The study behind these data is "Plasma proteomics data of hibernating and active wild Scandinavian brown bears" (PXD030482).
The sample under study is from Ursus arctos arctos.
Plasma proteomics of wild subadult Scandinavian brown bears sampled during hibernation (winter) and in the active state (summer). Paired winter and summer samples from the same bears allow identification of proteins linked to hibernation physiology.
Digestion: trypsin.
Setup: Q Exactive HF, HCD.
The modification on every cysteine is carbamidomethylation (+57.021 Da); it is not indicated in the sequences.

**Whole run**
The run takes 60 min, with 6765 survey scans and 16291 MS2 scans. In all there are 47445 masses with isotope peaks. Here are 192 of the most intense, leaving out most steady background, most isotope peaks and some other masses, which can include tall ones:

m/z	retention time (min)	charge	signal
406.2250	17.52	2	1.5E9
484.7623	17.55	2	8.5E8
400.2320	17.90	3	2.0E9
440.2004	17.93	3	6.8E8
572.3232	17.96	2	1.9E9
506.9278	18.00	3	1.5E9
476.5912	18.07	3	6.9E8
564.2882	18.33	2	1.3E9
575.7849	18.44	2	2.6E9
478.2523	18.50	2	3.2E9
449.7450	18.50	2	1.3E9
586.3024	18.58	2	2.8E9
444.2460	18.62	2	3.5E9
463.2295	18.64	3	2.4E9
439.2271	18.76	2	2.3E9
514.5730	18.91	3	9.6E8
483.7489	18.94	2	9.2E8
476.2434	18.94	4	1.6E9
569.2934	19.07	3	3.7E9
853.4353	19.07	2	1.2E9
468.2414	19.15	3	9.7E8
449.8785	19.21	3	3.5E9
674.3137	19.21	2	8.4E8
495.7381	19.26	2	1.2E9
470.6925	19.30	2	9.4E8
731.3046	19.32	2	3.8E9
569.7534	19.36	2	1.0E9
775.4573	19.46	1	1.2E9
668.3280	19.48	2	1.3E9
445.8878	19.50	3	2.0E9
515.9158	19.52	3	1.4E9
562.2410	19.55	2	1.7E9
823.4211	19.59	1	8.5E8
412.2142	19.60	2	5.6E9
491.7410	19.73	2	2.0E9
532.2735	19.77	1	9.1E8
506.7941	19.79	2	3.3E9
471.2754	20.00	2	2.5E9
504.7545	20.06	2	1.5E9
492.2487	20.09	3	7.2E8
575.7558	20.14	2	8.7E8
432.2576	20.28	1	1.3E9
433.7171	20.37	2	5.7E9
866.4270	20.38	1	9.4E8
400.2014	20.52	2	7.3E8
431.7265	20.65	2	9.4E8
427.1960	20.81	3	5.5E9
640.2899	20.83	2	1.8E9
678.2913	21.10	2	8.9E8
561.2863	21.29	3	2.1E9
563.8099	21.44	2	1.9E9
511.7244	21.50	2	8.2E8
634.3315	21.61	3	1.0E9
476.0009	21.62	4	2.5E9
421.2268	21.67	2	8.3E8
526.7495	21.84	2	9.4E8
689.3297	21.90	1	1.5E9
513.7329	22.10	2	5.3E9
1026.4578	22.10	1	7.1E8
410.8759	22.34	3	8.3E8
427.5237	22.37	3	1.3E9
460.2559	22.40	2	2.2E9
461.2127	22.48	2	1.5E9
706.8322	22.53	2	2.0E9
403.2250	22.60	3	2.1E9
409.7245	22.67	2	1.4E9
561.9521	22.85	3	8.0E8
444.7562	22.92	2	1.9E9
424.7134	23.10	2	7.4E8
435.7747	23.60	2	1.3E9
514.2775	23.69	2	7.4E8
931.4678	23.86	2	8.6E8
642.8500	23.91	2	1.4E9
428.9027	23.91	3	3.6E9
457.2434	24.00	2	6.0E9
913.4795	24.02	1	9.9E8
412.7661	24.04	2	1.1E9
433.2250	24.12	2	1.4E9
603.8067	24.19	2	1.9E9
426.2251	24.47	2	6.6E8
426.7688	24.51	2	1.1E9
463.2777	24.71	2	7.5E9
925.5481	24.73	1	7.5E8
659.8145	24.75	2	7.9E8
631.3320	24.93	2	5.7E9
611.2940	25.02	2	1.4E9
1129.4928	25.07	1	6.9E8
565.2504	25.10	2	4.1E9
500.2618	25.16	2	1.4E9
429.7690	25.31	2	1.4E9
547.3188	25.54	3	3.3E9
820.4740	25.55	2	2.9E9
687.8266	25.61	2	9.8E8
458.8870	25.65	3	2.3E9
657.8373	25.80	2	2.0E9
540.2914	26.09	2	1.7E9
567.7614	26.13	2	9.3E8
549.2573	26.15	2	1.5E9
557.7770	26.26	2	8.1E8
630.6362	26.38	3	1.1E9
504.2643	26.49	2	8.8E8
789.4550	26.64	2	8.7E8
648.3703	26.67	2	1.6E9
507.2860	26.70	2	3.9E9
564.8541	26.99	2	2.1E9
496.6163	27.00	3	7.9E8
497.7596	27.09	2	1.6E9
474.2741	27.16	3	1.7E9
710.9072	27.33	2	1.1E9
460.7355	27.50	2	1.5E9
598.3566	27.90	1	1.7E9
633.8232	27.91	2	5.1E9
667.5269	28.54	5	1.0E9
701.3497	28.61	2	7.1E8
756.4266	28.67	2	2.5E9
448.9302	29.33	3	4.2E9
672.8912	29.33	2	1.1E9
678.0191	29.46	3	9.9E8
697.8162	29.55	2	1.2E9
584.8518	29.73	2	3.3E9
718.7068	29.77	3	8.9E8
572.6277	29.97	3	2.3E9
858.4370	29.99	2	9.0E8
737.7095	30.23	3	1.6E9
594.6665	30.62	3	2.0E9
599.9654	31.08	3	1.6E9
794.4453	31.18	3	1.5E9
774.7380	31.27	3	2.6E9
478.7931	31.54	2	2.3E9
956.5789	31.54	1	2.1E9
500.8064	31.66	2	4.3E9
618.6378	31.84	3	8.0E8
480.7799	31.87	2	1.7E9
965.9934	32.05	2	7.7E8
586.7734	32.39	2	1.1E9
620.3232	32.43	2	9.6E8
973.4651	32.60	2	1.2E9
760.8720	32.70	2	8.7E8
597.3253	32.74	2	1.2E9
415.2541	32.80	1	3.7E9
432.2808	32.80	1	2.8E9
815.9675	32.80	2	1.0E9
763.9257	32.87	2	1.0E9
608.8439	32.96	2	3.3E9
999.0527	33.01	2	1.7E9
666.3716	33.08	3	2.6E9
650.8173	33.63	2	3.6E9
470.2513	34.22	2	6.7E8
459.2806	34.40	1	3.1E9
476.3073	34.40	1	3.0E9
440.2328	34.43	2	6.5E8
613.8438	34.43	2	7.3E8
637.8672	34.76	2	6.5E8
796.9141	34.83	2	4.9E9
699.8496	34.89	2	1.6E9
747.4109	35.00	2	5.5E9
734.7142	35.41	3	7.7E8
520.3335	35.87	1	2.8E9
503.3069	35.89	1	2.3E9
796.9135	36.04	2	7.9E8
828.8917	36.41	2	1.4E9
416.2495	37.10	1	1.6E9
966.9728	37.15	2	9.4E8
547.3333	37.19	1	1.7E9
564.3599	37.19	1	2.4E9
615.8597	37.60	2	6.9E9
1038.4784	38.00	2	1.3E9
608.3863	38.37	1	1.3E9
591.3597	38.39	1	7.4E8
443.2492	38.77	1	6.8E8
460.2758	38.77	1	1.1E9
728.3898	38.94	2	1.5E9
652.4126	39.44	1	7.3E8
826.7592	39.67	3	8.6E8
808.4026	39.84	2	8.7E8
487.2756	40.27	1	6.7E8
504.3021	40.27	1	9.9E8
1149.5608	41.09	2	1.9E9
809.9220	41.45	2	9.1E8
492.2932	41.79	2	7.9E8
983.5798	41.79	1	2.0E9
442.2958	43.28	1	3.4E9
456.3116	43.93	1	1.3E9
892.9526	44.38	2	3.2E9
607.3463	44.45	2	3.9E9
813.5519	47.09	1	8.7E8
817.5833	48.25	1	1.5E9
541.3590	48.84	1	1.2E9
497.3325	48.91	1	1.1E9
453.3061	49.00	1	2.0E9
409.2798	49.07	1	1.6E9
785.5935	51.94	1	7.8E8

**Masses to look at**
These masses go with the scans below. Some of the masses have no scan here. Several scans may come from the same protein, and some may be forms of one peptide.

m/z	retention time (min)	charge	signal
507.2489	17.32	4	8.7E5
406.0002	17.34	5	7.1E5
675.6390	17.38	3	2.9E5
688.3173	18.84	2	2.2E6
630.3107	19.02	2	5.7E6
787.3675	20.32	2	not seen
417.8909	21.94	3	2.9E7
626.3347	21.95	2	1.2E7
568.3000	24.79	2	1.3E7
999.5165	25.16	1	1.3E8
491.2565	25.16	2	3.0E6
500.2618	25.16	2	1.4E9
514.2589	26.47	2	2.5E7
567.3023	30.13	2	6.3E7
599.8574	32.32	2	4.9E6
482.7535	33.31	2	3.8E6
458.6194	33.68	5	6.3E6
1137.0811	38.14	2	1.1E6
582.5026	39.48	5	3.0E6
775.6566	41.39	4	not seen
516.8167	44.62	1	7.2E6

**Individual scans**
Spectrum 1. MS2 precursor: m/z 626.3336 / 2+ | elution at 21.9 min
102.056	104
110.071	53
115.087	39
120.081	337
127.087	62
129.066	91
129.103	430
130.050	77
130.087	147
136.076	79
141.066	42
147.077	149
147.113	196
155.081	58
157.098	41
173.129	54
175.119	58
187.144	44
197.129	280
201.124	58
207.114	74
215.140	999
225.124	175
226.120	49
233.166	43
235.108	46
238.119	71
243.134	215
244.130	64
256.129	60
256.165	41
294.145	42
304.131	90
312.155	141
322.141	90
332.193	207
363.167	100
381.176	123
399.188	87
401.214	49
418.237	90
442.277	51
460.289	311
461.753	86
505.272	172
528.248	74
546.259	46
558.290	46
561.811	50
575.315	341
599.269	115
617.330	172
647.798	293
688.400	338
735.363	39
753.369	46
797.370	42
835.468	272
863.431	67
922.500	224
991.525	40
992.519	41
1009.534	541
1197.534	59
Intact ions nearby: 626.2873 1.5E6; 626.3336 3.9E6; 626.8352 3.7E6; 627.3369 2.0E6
Ion assignments: 102.06 -> a1, 120.08 -> Imm-F, 129.10 -> y1-H2O, 130.09 -> y1-NH3, 147.11 -> y1, 173.13 -> internal LS-CO, 201.12 -> internal LS, 207.11 -> internal SF-CO, 215.14 -> a2, 225.12 -> b2-H2O, 235.11 -> internal SF, 243.13 -> b2, 244.13 -> internal DK, 304.13 -> internal SSF-H2O, 312.16 -> b3-H2O, 322.14 -> internal SSF, 332.19 -> y3, 399.19 -> b4-H2O, 418.24 -> y7^2, 442.28 -> y4-H2O, 460.29 -> y4, 461.75 -> y8^2, 505.27 -> y9^2, 546.26 -> b5-H2O, 558.29 -> y5-NH3, 561.81 -> y10^2, 575.32 -> y5, 617.33 -> precursor-H2O^2, 688.40 -> y6, 835.47 -> y7, 922.50 -> y8, 991.53 -> y9-H2O, 1009.53 -> y9
Leading candidate: ELSSFIDKGQK, almost certain
Source protein: Vitamin D-binding protein (GC, A0A452TH18, Ursus maritimus)

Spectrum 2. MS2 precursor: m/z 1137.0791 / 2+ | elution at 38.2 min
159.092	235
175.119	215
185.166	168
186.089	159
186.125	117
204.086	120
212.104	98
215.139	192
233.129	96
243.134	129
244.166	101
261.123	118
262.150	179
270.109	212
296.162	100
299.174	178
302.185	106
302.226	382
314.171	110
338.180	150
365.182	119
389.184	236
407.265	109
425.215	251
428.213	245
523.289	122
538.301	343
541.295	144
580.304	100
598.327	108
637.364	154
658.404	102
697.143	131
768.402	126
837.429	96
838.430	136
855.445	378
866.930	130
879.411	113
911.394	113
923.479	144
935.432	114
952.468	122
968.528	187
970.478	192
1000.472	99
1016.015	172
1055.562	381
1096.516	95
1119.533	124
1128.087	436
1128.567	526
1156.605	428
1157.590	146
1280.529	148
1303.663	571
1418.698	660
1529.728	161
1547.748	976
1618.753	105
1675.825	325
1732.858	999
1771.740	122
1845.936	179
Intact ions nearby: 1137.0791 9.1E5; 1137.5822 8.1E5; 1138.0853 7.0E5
Ion assignments: 175.12 -> y1, 186.09 -> internal AN, 186.13 -> internal GK, 215.14 -> a2, 243.13 -> b2, 262.15 -> y2, 296.16 -> b3-H2O, 314.17 -> b3, 425.22 -> y3, 428.21 -> b4, 523.29 -> b5-H2O, 538.30 -> y4, 541.30 -> b5, 580.30 -> b6-H2O, 598.33 -> b6, 637.36 -> y5, 768.40 -> y6, 837.43 -> y7-H2O, 838.43 -> y14^2, 855.45 -> b8, 866.93 -> y15^2, 923.48 -> y16^2, 952.47 -> b9-H2O, 968.53 -> y8, 970.48 -> b9, 1016.02 -> y18^2, 1055.56 -> y9, 1128.09 -> precursor-H2O^2, 1128.57 -> precursor-NH3^2, 1156.61 -> y10, 1303.66 -> y11, 1418.70 -> b13, 1529.73 -> y13-H2O, 1547.75 -> y13, 1618.75 -> b15-H2O, 1675.83 -> y14, 1732.86 -> y15, 1845.94 -> y16
Leading candidate: ELANLGKEDFTSLSMVLYSR, almost certain
Source protein: Vitamin D-binding protein (GC, A0A452TH18, Ursus maritimus)

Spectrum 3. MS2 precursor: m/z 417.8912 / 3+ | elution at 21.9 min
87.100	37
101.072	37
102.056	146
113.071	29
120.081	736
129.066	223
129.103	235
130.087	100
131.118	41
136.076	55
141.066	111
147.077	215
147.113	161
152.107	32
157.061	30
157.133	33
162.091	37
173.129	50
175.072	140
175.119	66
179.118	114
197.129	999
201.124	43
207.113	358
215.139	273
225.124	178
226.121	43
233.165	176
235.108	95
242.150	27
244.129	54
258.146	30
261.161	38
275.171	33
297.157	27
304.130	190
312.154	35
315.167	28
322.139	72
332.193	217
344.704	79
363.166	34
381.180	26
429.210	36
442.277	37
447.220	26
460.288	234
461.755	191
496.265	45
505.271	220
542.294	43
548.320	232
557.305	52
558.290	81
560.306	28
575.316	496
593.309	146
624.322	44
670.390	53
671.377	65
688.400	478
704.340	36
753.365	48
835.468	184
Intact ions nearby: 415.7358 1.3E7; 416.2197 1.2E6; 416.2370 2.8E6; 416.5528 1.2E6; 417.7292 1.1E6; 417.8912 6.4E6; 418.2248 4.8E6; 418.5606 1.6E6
The same neutral mass as scan 1, at another charge and at about the same time. The peaks in common include scan 1's y1, y3, y4, y5, y6, y7, y8^2 and y9^2.
Ion assignments: 101.07 -> Imm-Q, 102.06 -> a1, 120.08 -> Imm-F, 129.10 -> y1-H2O, 130.09 -> y1-NH3, 147.08 -> internal SS-CO, 147.11 -> y1, 157.06 -> internal SS-H2O, 173.13 -> internal LS-CO, 175.07 -> internal SS, 201.12 -> internal LS, 207.11 -> internal SF-CO, 215.14 -> a2, 225.12 -> b2-H2O, 233.17 -> internal FI-CO, 235.11 -> internal SF, 244.13 -> internal DK, 258.15 -> y2-NH3, 261.16 -> internal FI, 275.17 -> y2, 304.13 -> internal SSF-H2O, 312.15 -> b3-H2O, 315.17 -> y3-NH3, 322.14 -> internal SSF, 332.19 -> y3, 344.70 -> y6^2, 429.21 -> internal DKGQ, 442.28 -> y4-H2O, 460.29 -> y4, 461.76 -> y8^2, 496.27 -> y9-H2O^2, 505.27 -> y9^2, 557.31 -> y5-H2O, 558.29 -> y5-NH3, 575.32 -> y5, 670.39 -> y6-H2O, 671.38 -> y6-NH3, 688.40 -> y6, 835.47 -> y7
Leading candidate: ELSSFIDKGQK, almost certain
Source protein: Vitamin D-binding protein (GC, A0A452TH18, Ursus maritimus)

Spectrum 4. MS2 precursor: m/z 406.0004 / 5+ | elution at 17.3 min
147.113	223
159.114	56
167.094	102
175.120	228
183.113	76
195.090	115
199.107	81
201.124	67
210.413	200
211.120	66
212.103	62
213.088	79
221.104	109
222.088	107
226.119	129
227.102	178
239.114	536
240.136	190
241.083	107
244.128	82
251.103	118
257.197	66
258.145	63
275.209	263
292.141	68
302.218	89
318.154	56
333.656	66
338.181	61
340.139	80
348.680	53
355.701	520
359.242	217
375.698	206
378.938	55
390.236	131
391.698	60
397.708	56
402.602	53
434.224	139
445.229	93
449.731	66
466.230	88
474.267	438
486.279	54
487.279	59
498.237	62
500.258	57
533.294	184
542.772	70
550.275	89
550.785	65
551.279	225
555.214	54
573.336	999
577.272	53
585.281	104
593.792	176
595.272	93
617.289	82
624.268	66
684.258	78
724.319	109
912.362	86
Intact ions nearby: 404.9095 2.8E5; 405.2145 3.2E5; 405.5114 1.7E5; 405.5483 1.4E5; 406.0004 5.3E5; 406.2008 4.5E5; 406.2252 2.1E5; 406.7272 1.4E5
Ion assignments: 147.11 -> y1, 241.08 -> b2-NH3, 257.20 -> y2-H2O, 275.21 -> y2, 390.24 -> y3, 402.60 -> precursor-NH3^5, 449.73 -> y7^2, 498.24 -> y8-NH3^2, 550.28 -> y9^2, 585.28 -> y10-NH3^2, 593.79 -> y10^2, 595.27 -> b5-NH3, 724.32 -> b6-NH3
Leading candidate: QEEKPEVSSNHEEIDKK, highly likely
Source protein: SPARC (SPARCL1, A0A452SMM0, Ursus americanus)

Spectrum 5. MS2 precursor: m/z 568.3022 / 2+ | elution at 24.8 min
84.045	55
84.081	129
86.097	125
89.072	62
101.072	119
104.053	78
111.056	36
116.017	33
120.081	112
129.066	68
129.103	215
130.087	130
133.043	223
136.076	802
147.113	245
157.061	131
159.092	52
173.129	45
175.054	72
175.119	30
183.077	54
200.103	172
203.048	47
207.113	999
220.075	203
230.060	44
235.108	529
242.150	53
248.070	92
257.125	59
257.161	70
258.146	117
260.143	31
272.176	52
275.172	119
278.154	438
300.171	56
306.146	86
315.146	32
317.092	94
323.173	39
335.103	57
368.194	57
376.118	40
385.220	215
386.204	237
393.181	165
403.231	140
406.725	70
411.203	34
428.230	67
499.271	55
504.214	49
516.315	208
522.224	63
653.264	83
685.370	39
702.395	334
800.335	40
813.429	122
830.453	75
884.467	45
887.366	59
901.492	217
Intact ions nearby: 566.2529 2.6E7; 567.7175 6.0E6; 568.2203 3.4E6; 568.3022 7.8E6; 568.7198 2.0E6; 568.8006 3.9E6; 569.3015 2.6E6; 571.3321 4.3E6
Ion assignments: 84.05 -> Imm-Q-NH3, 84.08 -> Imm-K-NH3, 86.10 -> Imm-L/I, 101.07 -> Imm-Q, 129.10 -> y1-H2O, 130.09 -> y1-NH3, 136.08 -> Imm-Y, 147.11 -> y1, 159.09 -> Imm-W, 200.10 -> internal AQ, 207.11 -> a2, 235.11 -> b2, 242.15 -> internal IQ, 257.13 -> internal QQ, 257.16 -> y2-H2O, 258.15 -> y2-NH3, 272.18 -> internal WI-CO, 275.17 -> y2, 278.15 -> a3, 300.17 -> internal WI, 306.15 -> b3, 315.15 -> internal QW, 385.22 -> y3-H2O, 386.20 -> y3-NH3, 403.23 -> y3, 428.23 -> internal QWI, 499.27 -> internal AQWI, 516.32 -> y4, 685.37 -> y5-NH3, 702.40 -> y5, 813.43 -> y6-NH3, 830.45 -> y6, 884.47 -> y7-NH3, 901.49 -> y7
Leading candidate: AYAQWIQQK, almost certain
Source protein: Ig-like domain-containing protein (A0A452U431, Ursus maritimus)

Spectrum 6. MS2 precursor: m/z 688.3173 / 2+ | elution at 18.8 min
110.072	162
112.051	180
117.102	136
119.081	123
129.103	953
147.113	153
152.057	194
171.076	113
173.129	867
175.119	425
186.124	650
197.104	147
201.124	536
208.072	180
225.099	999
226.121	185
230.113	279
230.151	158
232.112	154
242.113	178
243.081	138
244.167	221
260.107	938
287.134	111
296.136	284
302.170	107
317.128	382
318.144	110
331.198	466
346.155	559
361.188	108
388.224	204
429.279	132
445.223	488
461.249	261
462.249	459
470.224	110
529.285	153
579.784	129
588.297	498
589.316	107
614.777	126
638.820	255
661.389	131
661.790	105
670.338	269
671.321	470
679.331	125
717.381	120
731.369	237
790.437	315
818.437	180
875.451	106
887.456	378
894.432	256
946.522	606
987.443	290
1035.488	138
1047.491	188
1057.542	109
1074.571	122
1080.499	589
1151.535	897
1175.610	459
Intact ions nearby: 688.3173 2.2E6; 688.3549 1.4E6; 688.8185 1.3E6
Ion assignments: 110.07 -> Imm-H, 175.12 -> y1, 197.10 -> a2, 225.10 -> b2, 287.13 -> y2-NH3, 296.14 -> b3, 731.37 -> y7, 894.43 -> y8, 1080.50 -> y10, 1151.54 -> y11
Leading candidate: SHAGEYGGEALER, highly likely
Source protein: Hemoglobin subunit alpha (HBA, P68235, Ursus maritimus) (or a close relative)

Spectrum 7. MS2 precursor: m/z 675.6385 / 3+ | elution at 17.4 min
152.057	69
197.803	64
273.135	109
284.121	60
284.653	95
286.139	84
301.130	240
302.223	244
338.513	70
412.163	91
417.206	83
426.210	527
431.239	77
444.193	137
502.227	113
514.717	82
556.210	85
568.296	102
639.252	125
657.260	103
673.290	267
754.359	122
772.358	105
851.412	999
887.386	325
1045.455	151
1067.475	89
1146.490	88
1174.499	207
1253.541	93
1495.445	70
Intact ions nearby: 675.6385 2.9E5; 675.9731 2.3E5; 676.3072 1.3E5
Ion assignments: 284.65 -> y5^2, 286.14 -> internal VDA, 417.21 -> y8-H2O^2, 426.21 -> y8^2, 431.24 -> y4, 444.19 -> b8^2, 502.23 -> b4, 514.72 -> b10-NH3^2, 568.30 -> y5, 673.29 -> b6, 754.36 -> y7, 772.36 -> b7, 851.41 -> y8, 887.39 -> b8, 1045.46 -> b10, 1174.50 -> b11, 1253.54 -> y12
Leading candidate: TREN[Deamidated]GNVDASEPGEHQGAR, highly likely
Source protein: SPARC (SPARCL1, A0A452SMM0, Ursus americanus)

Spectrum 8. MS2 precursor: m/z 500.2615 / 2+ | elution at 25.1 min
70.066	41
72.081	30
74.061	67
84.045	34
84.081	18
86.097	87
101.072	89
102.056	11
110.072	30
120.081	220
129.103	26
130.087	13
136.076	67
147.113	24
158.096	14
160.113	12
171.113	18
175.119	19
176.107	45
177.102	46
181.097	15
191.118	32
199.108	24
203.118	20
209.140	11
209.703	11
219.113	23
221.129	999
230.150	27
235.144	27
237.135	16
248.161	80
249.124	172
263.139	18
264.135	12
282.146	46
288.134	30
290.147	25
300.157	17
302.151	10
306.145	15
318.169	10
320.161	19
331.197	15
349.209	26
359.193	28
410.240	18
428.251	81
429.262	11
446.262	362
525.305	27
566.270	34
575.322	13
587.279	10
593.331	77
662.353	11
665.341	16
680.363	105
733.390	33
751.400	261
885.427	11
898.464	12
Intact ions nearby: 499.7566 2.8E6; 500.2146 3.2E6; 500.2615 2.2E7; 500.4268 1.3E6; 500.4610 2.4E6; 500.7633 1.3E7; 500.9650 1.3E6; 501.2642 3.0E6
Ion assignments: 70.07 -> Imm-P, 74.06 -> a1, 84.08 -> Imm-K-NH3, 120.08 -> Imm-F, 129.10 -> y1-H2O, 130.09 -> y1-NH3, 147.11 -> y1, 171.11 -> internal PT-CO, 181.10 -> internal PT-H2O, 191.12 -> internal FA-CO, 199.11 -> internal PT, 219.11 -> internal FA, 221.13 -> a2, 230.15 -> y2-H2O, 248.16 -> y2, 249.12 -> b2, 282.15 -> internal PTT-H2O, 288.13 -> internal FAS-H2O, 300.16 -> internal PTT, 302.15 -> b3-H2O, 306.15 -> internal FAS, 320.16 -> b3, 331.20 -> y3-H2O, 349.21 -> y3, 428.25 -> y4-H2O, 446.26 -> y4, 575.32 -> y5-H2O, 593.33 -> y5, 662.35 -> y6-H2O, 680.36 -> y6, 733.39 -> y7-H2O, 751.40 -> y7, 898.46 -> y8
Leading candidate: TFASFPTTK, almost certain
Source protein: Hemoglobin subunit alpha (HBA, P68235, Ursus maritimus) (or a close relative)

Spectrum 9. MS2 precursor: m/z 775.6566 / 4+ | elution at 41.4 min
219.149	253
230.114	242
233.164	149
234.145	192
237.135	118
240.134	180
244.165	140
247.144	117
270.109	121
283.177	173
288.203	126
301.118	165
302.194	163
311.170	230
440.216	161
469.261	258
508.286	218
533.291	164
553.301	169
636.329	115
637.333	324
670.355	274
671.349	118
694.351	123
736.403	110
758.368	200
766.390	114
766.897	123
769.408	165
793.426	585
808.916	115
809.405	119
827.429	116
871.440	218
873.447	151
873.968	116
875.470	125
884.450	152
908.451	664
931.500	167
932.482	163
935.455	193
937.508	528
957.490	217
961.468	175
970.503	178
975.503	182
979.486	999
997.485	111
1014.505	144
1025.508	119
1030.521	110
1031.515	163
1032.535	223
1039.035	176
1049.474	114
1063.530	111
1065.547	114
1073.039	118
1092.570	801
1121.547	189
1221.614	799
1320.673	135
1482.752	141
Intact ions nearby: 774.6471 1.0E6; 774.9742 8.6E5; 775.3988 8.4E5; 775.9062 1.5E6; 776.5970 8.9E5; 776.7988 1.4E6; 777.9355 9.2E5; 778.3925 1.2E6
Ion assignments: 233.16 -> a2, 469.26 -> y9^2, 533.29 -> y5, 670.36 -> y6, 758.37 -> b6, 769.41 -> y7, 808.92 -> b14^2, 871.44 -> b7, 937.51 -> y9, 957.49 -> b17^2, 970.50 -> b8, 1014.51 -> y19^2, 1482.75 -> y14
Leading candidate: FLSHCLLVTLASHHPAEFTPAVHASLDK selected as M+1, highly likely
Source protein: Hemoglobin subunit alpha (HBA, P68235, Ursus maritimus) (or a close relative)

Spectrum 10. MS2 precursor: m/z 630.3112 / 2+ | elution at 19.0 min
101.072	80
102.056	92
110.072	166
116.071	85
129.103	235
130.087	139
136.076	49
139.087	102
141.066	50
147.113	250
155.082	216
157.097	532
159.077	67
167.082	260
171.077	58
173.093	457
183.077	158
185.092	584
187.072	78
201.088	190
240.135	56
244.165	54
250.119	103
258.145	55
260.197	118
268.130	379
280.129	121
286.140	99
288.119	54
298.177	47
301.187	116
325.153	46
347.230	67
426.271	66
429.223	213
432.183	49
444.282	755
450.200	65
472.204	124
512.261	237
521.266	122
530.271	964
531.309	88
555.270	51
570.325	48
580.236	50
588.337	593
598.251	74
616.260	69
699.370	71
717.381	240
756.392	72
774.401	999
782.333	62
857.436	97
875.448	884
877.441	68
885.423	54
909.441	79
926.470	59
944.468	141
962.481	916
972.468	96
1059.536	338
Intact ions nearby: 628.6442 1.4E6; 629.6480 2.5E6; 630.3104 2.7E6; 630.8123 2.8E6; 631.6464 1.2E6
Ion assignments: 102.06 -> a1, 129.10 -> y1-H2O, 130.09 -> y1-NH3, 141.07 -> internal TG-H2O, 147.11 -> y1, 157.10 -> internal PS-CO, 159.08 -> internal TG, 167.08 -> internal PS-H2O, 173.09 -> a2, 183.08 -> b2-H2O, 185.09 -> internal PS, 187.07 -> internal GE, 201.09 -> b2, 260.20 -> y2, 268.13 -> internal PST-H2O, 280.13 -> b3-H2O, 286.14 -> internal PST, 288.12 -> internal TGE, 298.18 -> internal PSL, 347.23 -> y3, 426.27 -> y4-H2O, 429.22 -> y9-H2O^2, 444.28 -> y4, 472.20 -> internal PSTGE, 521.27 -> y11-H2O^2, 530.27 -> y11^2, 570.33 -> y6-H2O, 588.34 -> y6, 699.37 -> y7-H2O, 717.38 -> y7, 756.39 -> y8-H2O, 774.40 -> y8, 857.44 -> y9-H2O, 875.45 -> y9, 944.47 -> y10-H2O, 962.48 -> y10, 1059.54 -> y11
Leading candidate: EAPSTGEGSPSLK, almost certain
Source protein: Serpin family A member 4 (SERPINA4, A0A452RLN6, Ursus americanus)

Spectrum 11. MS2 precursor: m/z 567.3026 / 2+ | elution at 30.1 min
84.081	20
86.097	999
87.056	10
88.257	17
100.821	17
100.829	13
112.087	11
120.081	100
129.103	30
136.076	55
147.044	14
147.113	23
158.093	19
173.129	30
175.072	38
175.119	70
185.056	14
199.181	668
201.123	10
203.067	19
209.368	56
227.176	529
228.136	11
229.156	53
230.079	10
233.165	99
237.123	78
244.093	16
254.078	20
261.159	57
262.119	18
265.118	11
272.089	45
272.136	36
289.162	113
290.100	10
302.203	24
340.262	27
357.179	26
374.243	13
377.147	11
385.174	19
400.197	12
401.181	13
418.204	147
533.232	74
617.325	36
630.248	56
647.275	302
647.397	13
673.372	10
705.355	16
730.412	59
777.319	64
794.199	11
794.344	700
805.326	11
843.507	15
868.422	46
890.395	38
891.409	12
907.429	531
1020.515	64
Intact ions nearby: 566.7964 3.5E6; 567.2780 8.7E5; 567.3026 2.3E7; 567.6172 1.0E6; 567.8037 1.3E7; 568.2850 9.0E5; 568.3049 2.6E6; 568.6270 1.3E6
Ion assignments: 84.08 -> Imm-K-NH3, 86.10 -> Imm-L/I, 87.06 -> Imm-N, 129.10 -> y1-H2O, 147.11 -> y1, 175.07 -> a2, 185.06 -> b2-H2O, 203.07 -> b2, 261.16 -> y2, 272.09 -> b3-H2O, 290.10 -> b3, 357.18 -> internal LNE, 374.24 -> y3, 385.17 -> b4-H2O, 617.33 -> y5, 730.41 -> y6, 843.51 -> y7
Leading candidate: DSSLLNELNK selected as M+1, more likely than not
Source protein: Complement C8 alpha chain (C8A, A0A452Q7B8, Ursus americanus), if the peptide is right

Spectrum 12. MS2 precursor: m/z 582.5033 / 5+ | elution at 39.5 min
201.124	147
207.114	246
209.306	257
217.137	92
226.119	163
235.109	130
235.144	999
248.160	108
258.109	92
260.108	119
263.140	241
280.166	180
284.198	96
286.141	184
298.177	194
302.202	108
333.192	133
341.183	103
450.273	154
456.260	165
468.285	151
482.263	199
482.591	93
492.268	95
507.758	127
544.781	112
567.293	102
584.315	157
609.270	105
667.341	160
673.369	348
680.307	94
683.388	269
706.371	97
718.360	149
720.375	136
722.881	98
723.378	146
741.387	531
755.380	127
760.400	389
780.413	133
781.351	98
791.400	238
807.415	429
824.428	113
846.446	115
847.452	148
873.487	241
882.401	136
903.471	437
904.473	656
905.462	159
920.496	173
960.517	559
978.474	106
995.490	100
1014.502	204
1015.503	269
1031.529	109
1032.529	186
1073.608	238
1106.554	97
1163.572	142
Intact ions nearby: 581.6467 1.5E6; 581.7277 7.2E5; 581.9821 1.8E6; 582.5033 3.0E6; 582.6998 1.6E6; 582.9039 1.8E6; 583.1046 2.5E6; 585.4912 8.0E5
Ion assignments: 286.14 -> b3, 482.26 -> y14^3, 492.27 -> y4, 544.78 -> y10-H2O^2, 720.38 -> y6, 722.88 -> y14^2, 723.38 -> y14^2 iso1, 807.42 -> y7, 903.47 -> y8-NH3, 920.50 -> y8, 1106.55 -> y10
Leading candidate: VADALTTAAGHLDDLPGALS[Formyl]ALSDLHAHK, about even
Source protein: Hemoglobin subunit alpha (HBA, P68235, Ursus maritimus) (or a close relative), if the peptide is right

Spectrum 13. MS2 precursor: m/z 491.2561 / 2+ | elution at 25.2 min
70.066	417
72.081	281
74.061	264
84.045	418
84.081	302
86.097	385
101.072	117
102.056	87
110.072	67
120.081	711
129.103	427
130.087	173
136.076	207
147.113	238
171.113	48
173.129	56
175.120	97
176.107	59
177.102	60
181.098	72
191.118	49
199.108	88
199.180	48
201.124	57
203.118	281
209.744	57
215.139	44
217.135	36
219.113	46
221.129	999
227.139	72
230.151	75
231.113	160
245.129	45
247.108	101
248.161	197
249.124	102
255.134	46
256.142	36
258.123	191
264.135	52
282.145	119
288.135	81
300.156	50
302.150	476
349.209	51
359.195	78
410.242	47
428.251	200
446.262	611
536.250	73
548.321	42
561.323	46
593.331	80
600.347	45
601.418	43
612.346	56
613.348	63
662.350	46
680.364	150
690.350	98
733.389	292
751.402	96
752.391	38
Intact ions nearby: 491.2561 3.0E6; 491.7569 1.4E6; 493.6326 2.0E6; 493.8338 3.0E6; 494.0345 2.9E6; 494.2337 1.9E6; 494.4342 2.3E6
Relative to scan 8, this peptide measures about 18.01 Da lighter. Shared peaks include scan 8's y1, y2, y3, y4, y5, y6 and y7. Shifted by that mass: scan 8's b2 to 231.11, b3 to 302.15.
Ion assignments: 70.07 -> Imm-P, 74.06 -> Imm-T, 84.08 -> Imm-K-NH3, 120.08 -> Imm-F, 129.10 -> y1-H2O, 130.09 -> y1-NH3, 147.11 -> y1, 171.11 -> internal PT-CO, 181.10 -> internal PT-H2O, 191.12 -> internal FA-CO, 199.11 -> internal PT, 203.12 -> a2, 217.14 -> internal FP-CO, 219.11 -> internal FA, 230.15 -> y2-H2O, 231.11 -> b2, 245.13 -> internal FP, 248.16 -> y2, 282.15 -> internal PTT-H2O, 300.16 -> internal PTT, 302.15 -> b3, 349.21 -> y3, 428.25 -> y4-H2O, 446.26 -> y4, 536.25 -> b5, 593.33 -> y5, 662.35 -> y6-H2O, 680.36 -> y6, 733.39 -> y7-H2O, 751.40 -> y7
Leading candidate: T[Dehydrated]FASFPTTK, more likely than not; or TFAS[Dehydrated]FPTTK, less likely
Source protein: Hemoglobin subunit alpha (HBA, P68235, Ursus maritimus) (or a close relative)

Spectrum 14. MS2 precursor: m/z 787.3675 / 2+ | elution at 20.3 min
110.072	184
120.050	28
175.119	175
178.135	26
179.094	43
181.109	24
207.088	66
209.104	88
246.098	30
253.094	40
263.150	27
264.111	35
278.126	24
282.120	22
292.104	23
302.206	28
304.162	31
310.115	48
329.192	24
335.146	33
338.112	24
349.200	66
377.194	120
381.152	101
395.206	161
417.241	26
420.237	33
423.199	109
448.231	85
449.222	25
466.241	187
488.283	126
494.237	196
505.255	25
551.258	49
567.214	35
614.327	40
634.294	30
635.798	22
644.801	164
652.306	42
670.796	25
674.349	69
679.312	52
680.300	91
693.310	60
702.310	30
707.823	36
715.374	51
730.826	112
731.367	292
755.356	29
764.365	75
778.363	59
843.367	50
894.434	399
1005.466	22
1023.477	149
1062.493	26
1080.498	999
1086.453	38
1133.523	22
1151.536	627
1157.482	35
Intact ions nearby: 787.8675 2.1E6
Against scan 6, the neutral mass is about 198.10 Da heavier. Recurring here: scan 6's y1, y7, y8, y10 and y11. Shifted by that mass: that scan's b2 to 423.20 (b4 here), b3 to 494.24 (b5 here).
Ion assignments: 110.07 -> Imm-H, 175.12 -> y1, 181.11 -> internal HA-CO, 209.10 -> internal HA, 253.09 -> internal S[Formyl]H, 292.10 -> internal GS[Formyl]H-H2O, 304.16 -> y2, 310.12 -> internal GS[Formyl]H, 381.15 -> internal GS[Formyl]HA, 395.21 -> a4, 423.20 -> b4, 466.24 -> a5, 488.28 -> y4, 494.24 -> b5, 551.26 -> b6, 644.80 -> y12^2, 652.31 -> a7, 674.35 -> y6, 680.30 -> b7, 693.31 -> y13-H2O^2, 702.31 -> y13^2, 730.83 -> y14^2, 731.37 -> y7, 778.36 -> precursor-H2O^2, 843.37 -> b8, 894.43 -> y8, 1005.47 -> y9-H2O, 1023.48 -> y9, 1062.49 -> y10-H2O, 1080.50 -> y10, 1086.45 -> b11, 1133.52 -> y11-H2O, 1151.54 -> y11, 1157.48 -> b12
Leading candidate: IGS[Formyl]HAGEYGGEALER, highly likely
Source protein: Hemoglobin subunit alpha (HBA, P68235, Ursus maritimus) (or a close relative)

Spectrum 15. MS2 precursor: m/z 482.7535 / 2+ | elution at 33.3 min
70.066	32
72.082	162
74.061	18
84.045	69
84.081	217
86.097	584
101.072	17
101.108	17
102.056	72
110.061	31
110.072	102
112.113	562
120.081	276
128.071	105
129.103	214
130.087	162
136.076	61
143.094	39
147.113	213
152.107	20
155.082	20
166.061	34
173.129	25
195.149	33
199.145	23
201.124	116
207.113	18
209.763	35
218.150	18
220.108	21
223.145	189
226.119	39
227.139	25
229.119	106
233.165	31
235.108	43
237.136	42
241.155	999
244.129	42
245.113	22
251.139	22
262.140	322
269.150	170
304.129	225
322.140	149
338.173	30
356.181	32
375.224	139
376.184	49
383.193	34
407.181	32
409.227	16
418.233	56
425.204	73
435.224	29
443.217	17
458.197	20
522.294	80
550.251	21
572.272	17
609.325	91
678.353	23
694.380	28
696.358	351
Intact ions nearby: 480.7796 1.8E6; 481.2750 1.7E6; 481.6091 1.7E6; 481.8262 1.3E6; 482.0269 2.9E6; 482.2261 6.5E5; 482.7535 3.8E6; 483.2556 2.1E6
Ion assignments: 84.05 -> Imm-E-H2O, 84.08 -> Imm-K-NH3, 86.10 -> Imm-L/I, 101.11 -> Imm-K, 102.06 -> Imm-E, 120.08 -> Imm-F, 128.07 -> a1, 129.10 -> y1-H2O, 130.09 -> y1-NH3, 147.11 -> y1, 173.13 -> internal LS-CO, 201.12 -> internal LS, 207.11 -> internal SF-CO, 229.12 -> internal ID, 235.11 -> internal SF, 241.16 -> a2, 244.13 -> y2-H2O, 245.11 -> y2-NH3, 251.14 -> b2-H2O, 262.14 -> y2, 269.15 -> b2, 304.13 -> internal SSF-H2O, 322.14 -> internal SSF, 338.17 -> b3-H2O, 356.18 -> b3, 375.22 -> y3, 425.20 -> b4-H2O, 435.22 -> internal LSSF, 443.22 -> b4, 522.29 -> y4, 572.27 -> b5-H2O, 609.33 -> y5, 678.35 -> y6-H2O, 696.36 -> y6
Leading candidate: [Delta:H(2)C(2)]-ELSSFIDK, more likely than not
Source protein: Vitamin D-binding protein (GC, A0A452TH18, Ursus maritimus), if the peptide is right

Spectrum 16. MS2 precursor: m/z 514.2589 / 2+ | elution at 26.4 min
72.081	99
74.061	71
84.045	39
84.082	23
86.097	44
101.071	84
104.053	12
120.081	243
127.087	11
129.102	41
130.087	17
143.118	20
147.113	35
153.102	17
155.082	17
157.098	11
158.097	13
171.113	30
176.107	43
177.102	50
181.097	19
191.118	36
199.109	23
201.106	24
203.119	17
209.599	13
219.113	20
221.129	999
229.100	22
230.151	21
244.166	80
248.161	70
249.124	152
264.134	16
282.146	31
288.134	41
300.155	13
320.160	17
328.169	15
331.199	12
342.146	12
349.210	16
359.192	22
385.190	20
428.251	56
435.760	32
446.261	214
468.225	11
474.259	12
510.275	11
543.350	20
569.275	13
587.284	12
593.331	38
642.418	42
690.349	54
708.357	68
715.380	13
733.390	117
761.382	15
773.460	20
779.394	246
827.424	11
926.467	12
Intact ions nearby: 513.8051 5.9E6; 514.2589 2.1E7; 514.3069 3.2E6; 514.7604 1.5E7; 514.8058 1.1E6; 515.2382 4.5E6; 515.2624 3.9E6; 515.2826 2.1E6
Relative to scan 8, the neutral mass is about 27.99 Da heavier. The peaks in common include that scan's b2, b3, y1, y2, y3, y4 and y5. Moved by the same mass: that scan's y6 to 708.36, y7 to 779.39, y8 to 926.47.
Ion assignments: 74.06 -> a1, 84.08 -> Imm-K-NH3, 120.08 -> Imm-F, 129.10 -> y1-H2O, 130.09 -> y1-NH3, 147.11 -> y1, 171.11 -> internal PT-CO, 181.10 -> internal PT-H2O, 191.12 -> internal FA-CO, 199.11 -> internal PT, 219.11 -> internal FA, 221.13 -> a2, 230.15 -> y2-H2O, 248.16 -> y2, 249.12 -> b2, 282.15 -> internal PTT-H2O, 300.16 -> internal PTT, 320.16 -> b3, 331.20 -> y3-H2O, 349.21 -> y3, 428.25 -> y4-H2O, 446.26 -> y4, 593.33 -> y5, 690.35 -> y6-H2O, 708.36 -> y6, 761.38 -> y7-H2O, 779.39 -> y7, 926.47 -> y8
Leading candidate: TFAS[Formyl]FPTTK, highly likely
Source protein: Hemoglobin subunit alpha (HBA, P68235, Ursus maritimus) (or a close relative)

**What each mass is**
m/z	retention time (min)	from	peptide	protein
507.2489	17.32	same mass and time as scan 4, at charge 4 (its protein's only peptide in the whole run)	QEEKPEVSSNHEEIDKK	SPARCL1 (rests on one peptide)
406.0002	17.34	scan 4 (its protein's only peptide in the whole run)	QEEKPEVSSNHEEIDKK	SPARCL1 (rests on one peptide)
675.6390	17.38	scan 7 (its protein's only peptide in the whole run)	TREN[Deamidated]GNVDASEPGEHQGAR	SPARCL1 (rests on one peptide)
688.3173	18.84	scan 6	SHAGEYGGEALER	HBA (or a close relative)
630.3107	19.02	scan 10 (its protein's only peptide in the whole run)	EAPSTGEGSPSLK	SERPINA4 (rests on one peptide)
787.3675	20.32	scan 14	IGS[Formyl]HAGEYGGEALER	HBA (or a close relative)
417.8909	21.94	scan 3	ELSSFIDKGQK	Vitamin D-binding protein (A0A452TH18)
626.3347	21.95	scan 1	ELSSFIDKGQK	Vitamin D-binding protein (A0A452TH18)
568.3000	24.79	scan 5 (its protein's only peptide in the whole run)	AYAQWIQQK	Ig-like domain-containing protein (A0A452U431) (rests on one peptide)
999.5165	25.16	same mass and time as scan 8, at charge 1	TFASFPTTK	HBA (or a close relative)
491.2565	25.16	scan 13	T[Dehydrated]FASFPTTK (site uncertain)	HBA (or a close relative)
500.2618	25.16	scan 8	TFASFPTTK	HBA (or a close relative)
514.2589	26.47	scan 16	TFAS[Formyl]FPTTK	HBA (or a close relative)
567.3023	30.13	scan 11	DSSLLNELNK selected as M+1 (uncertain)	C8A, if the peptide is right
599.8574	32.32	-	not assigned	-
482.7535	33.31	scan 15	[Delta:H(2)C(2)]-ELSSFIDK (uncertain)	Vitamin D-binding protein (A0A452TH18), if the peptide is right
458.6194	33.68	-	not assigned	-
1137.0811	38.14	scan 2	ELANLGKEDFTSLSMVLYSR	Vitamin D-binding protein (A0A452TH18)
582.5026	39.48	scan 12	VADALTTAAGHLDDLPGALS[Formyl]ALSDLHAHK (only a guess)	HBA (or a close relative), if the peptide is right
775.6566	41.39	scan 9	FLSHCLLVTLASHHPAEFTPAVHASLDK selected as M+1	HBA (or a close relative)
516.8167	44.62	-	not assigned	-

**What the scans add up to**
- Scans 1, 2 and 3: 2 peptides of Vitamin D-binding protein (GC, A0A452TH18, Ursus maritimus). These scans cover residues 118-137 and 482-492 of its 561 residues. Scan 15 may belong here too.
- Scans 4 and 7: 2 peptides of SPARC (SPARCL1, A0A452SMM0, Ursus americanus). These scans cover residues 274-290 and 359-377 of its 633 residues.
- Scans 6, 8, 9, 13, 14 and 16: 4 peptides of Hemoglobin subunit alpha (HBA, P68235, Ursus maritimus). These scans cover residues 18-41 and 101-128 of its 142 residues. Scan 12 may belong here too.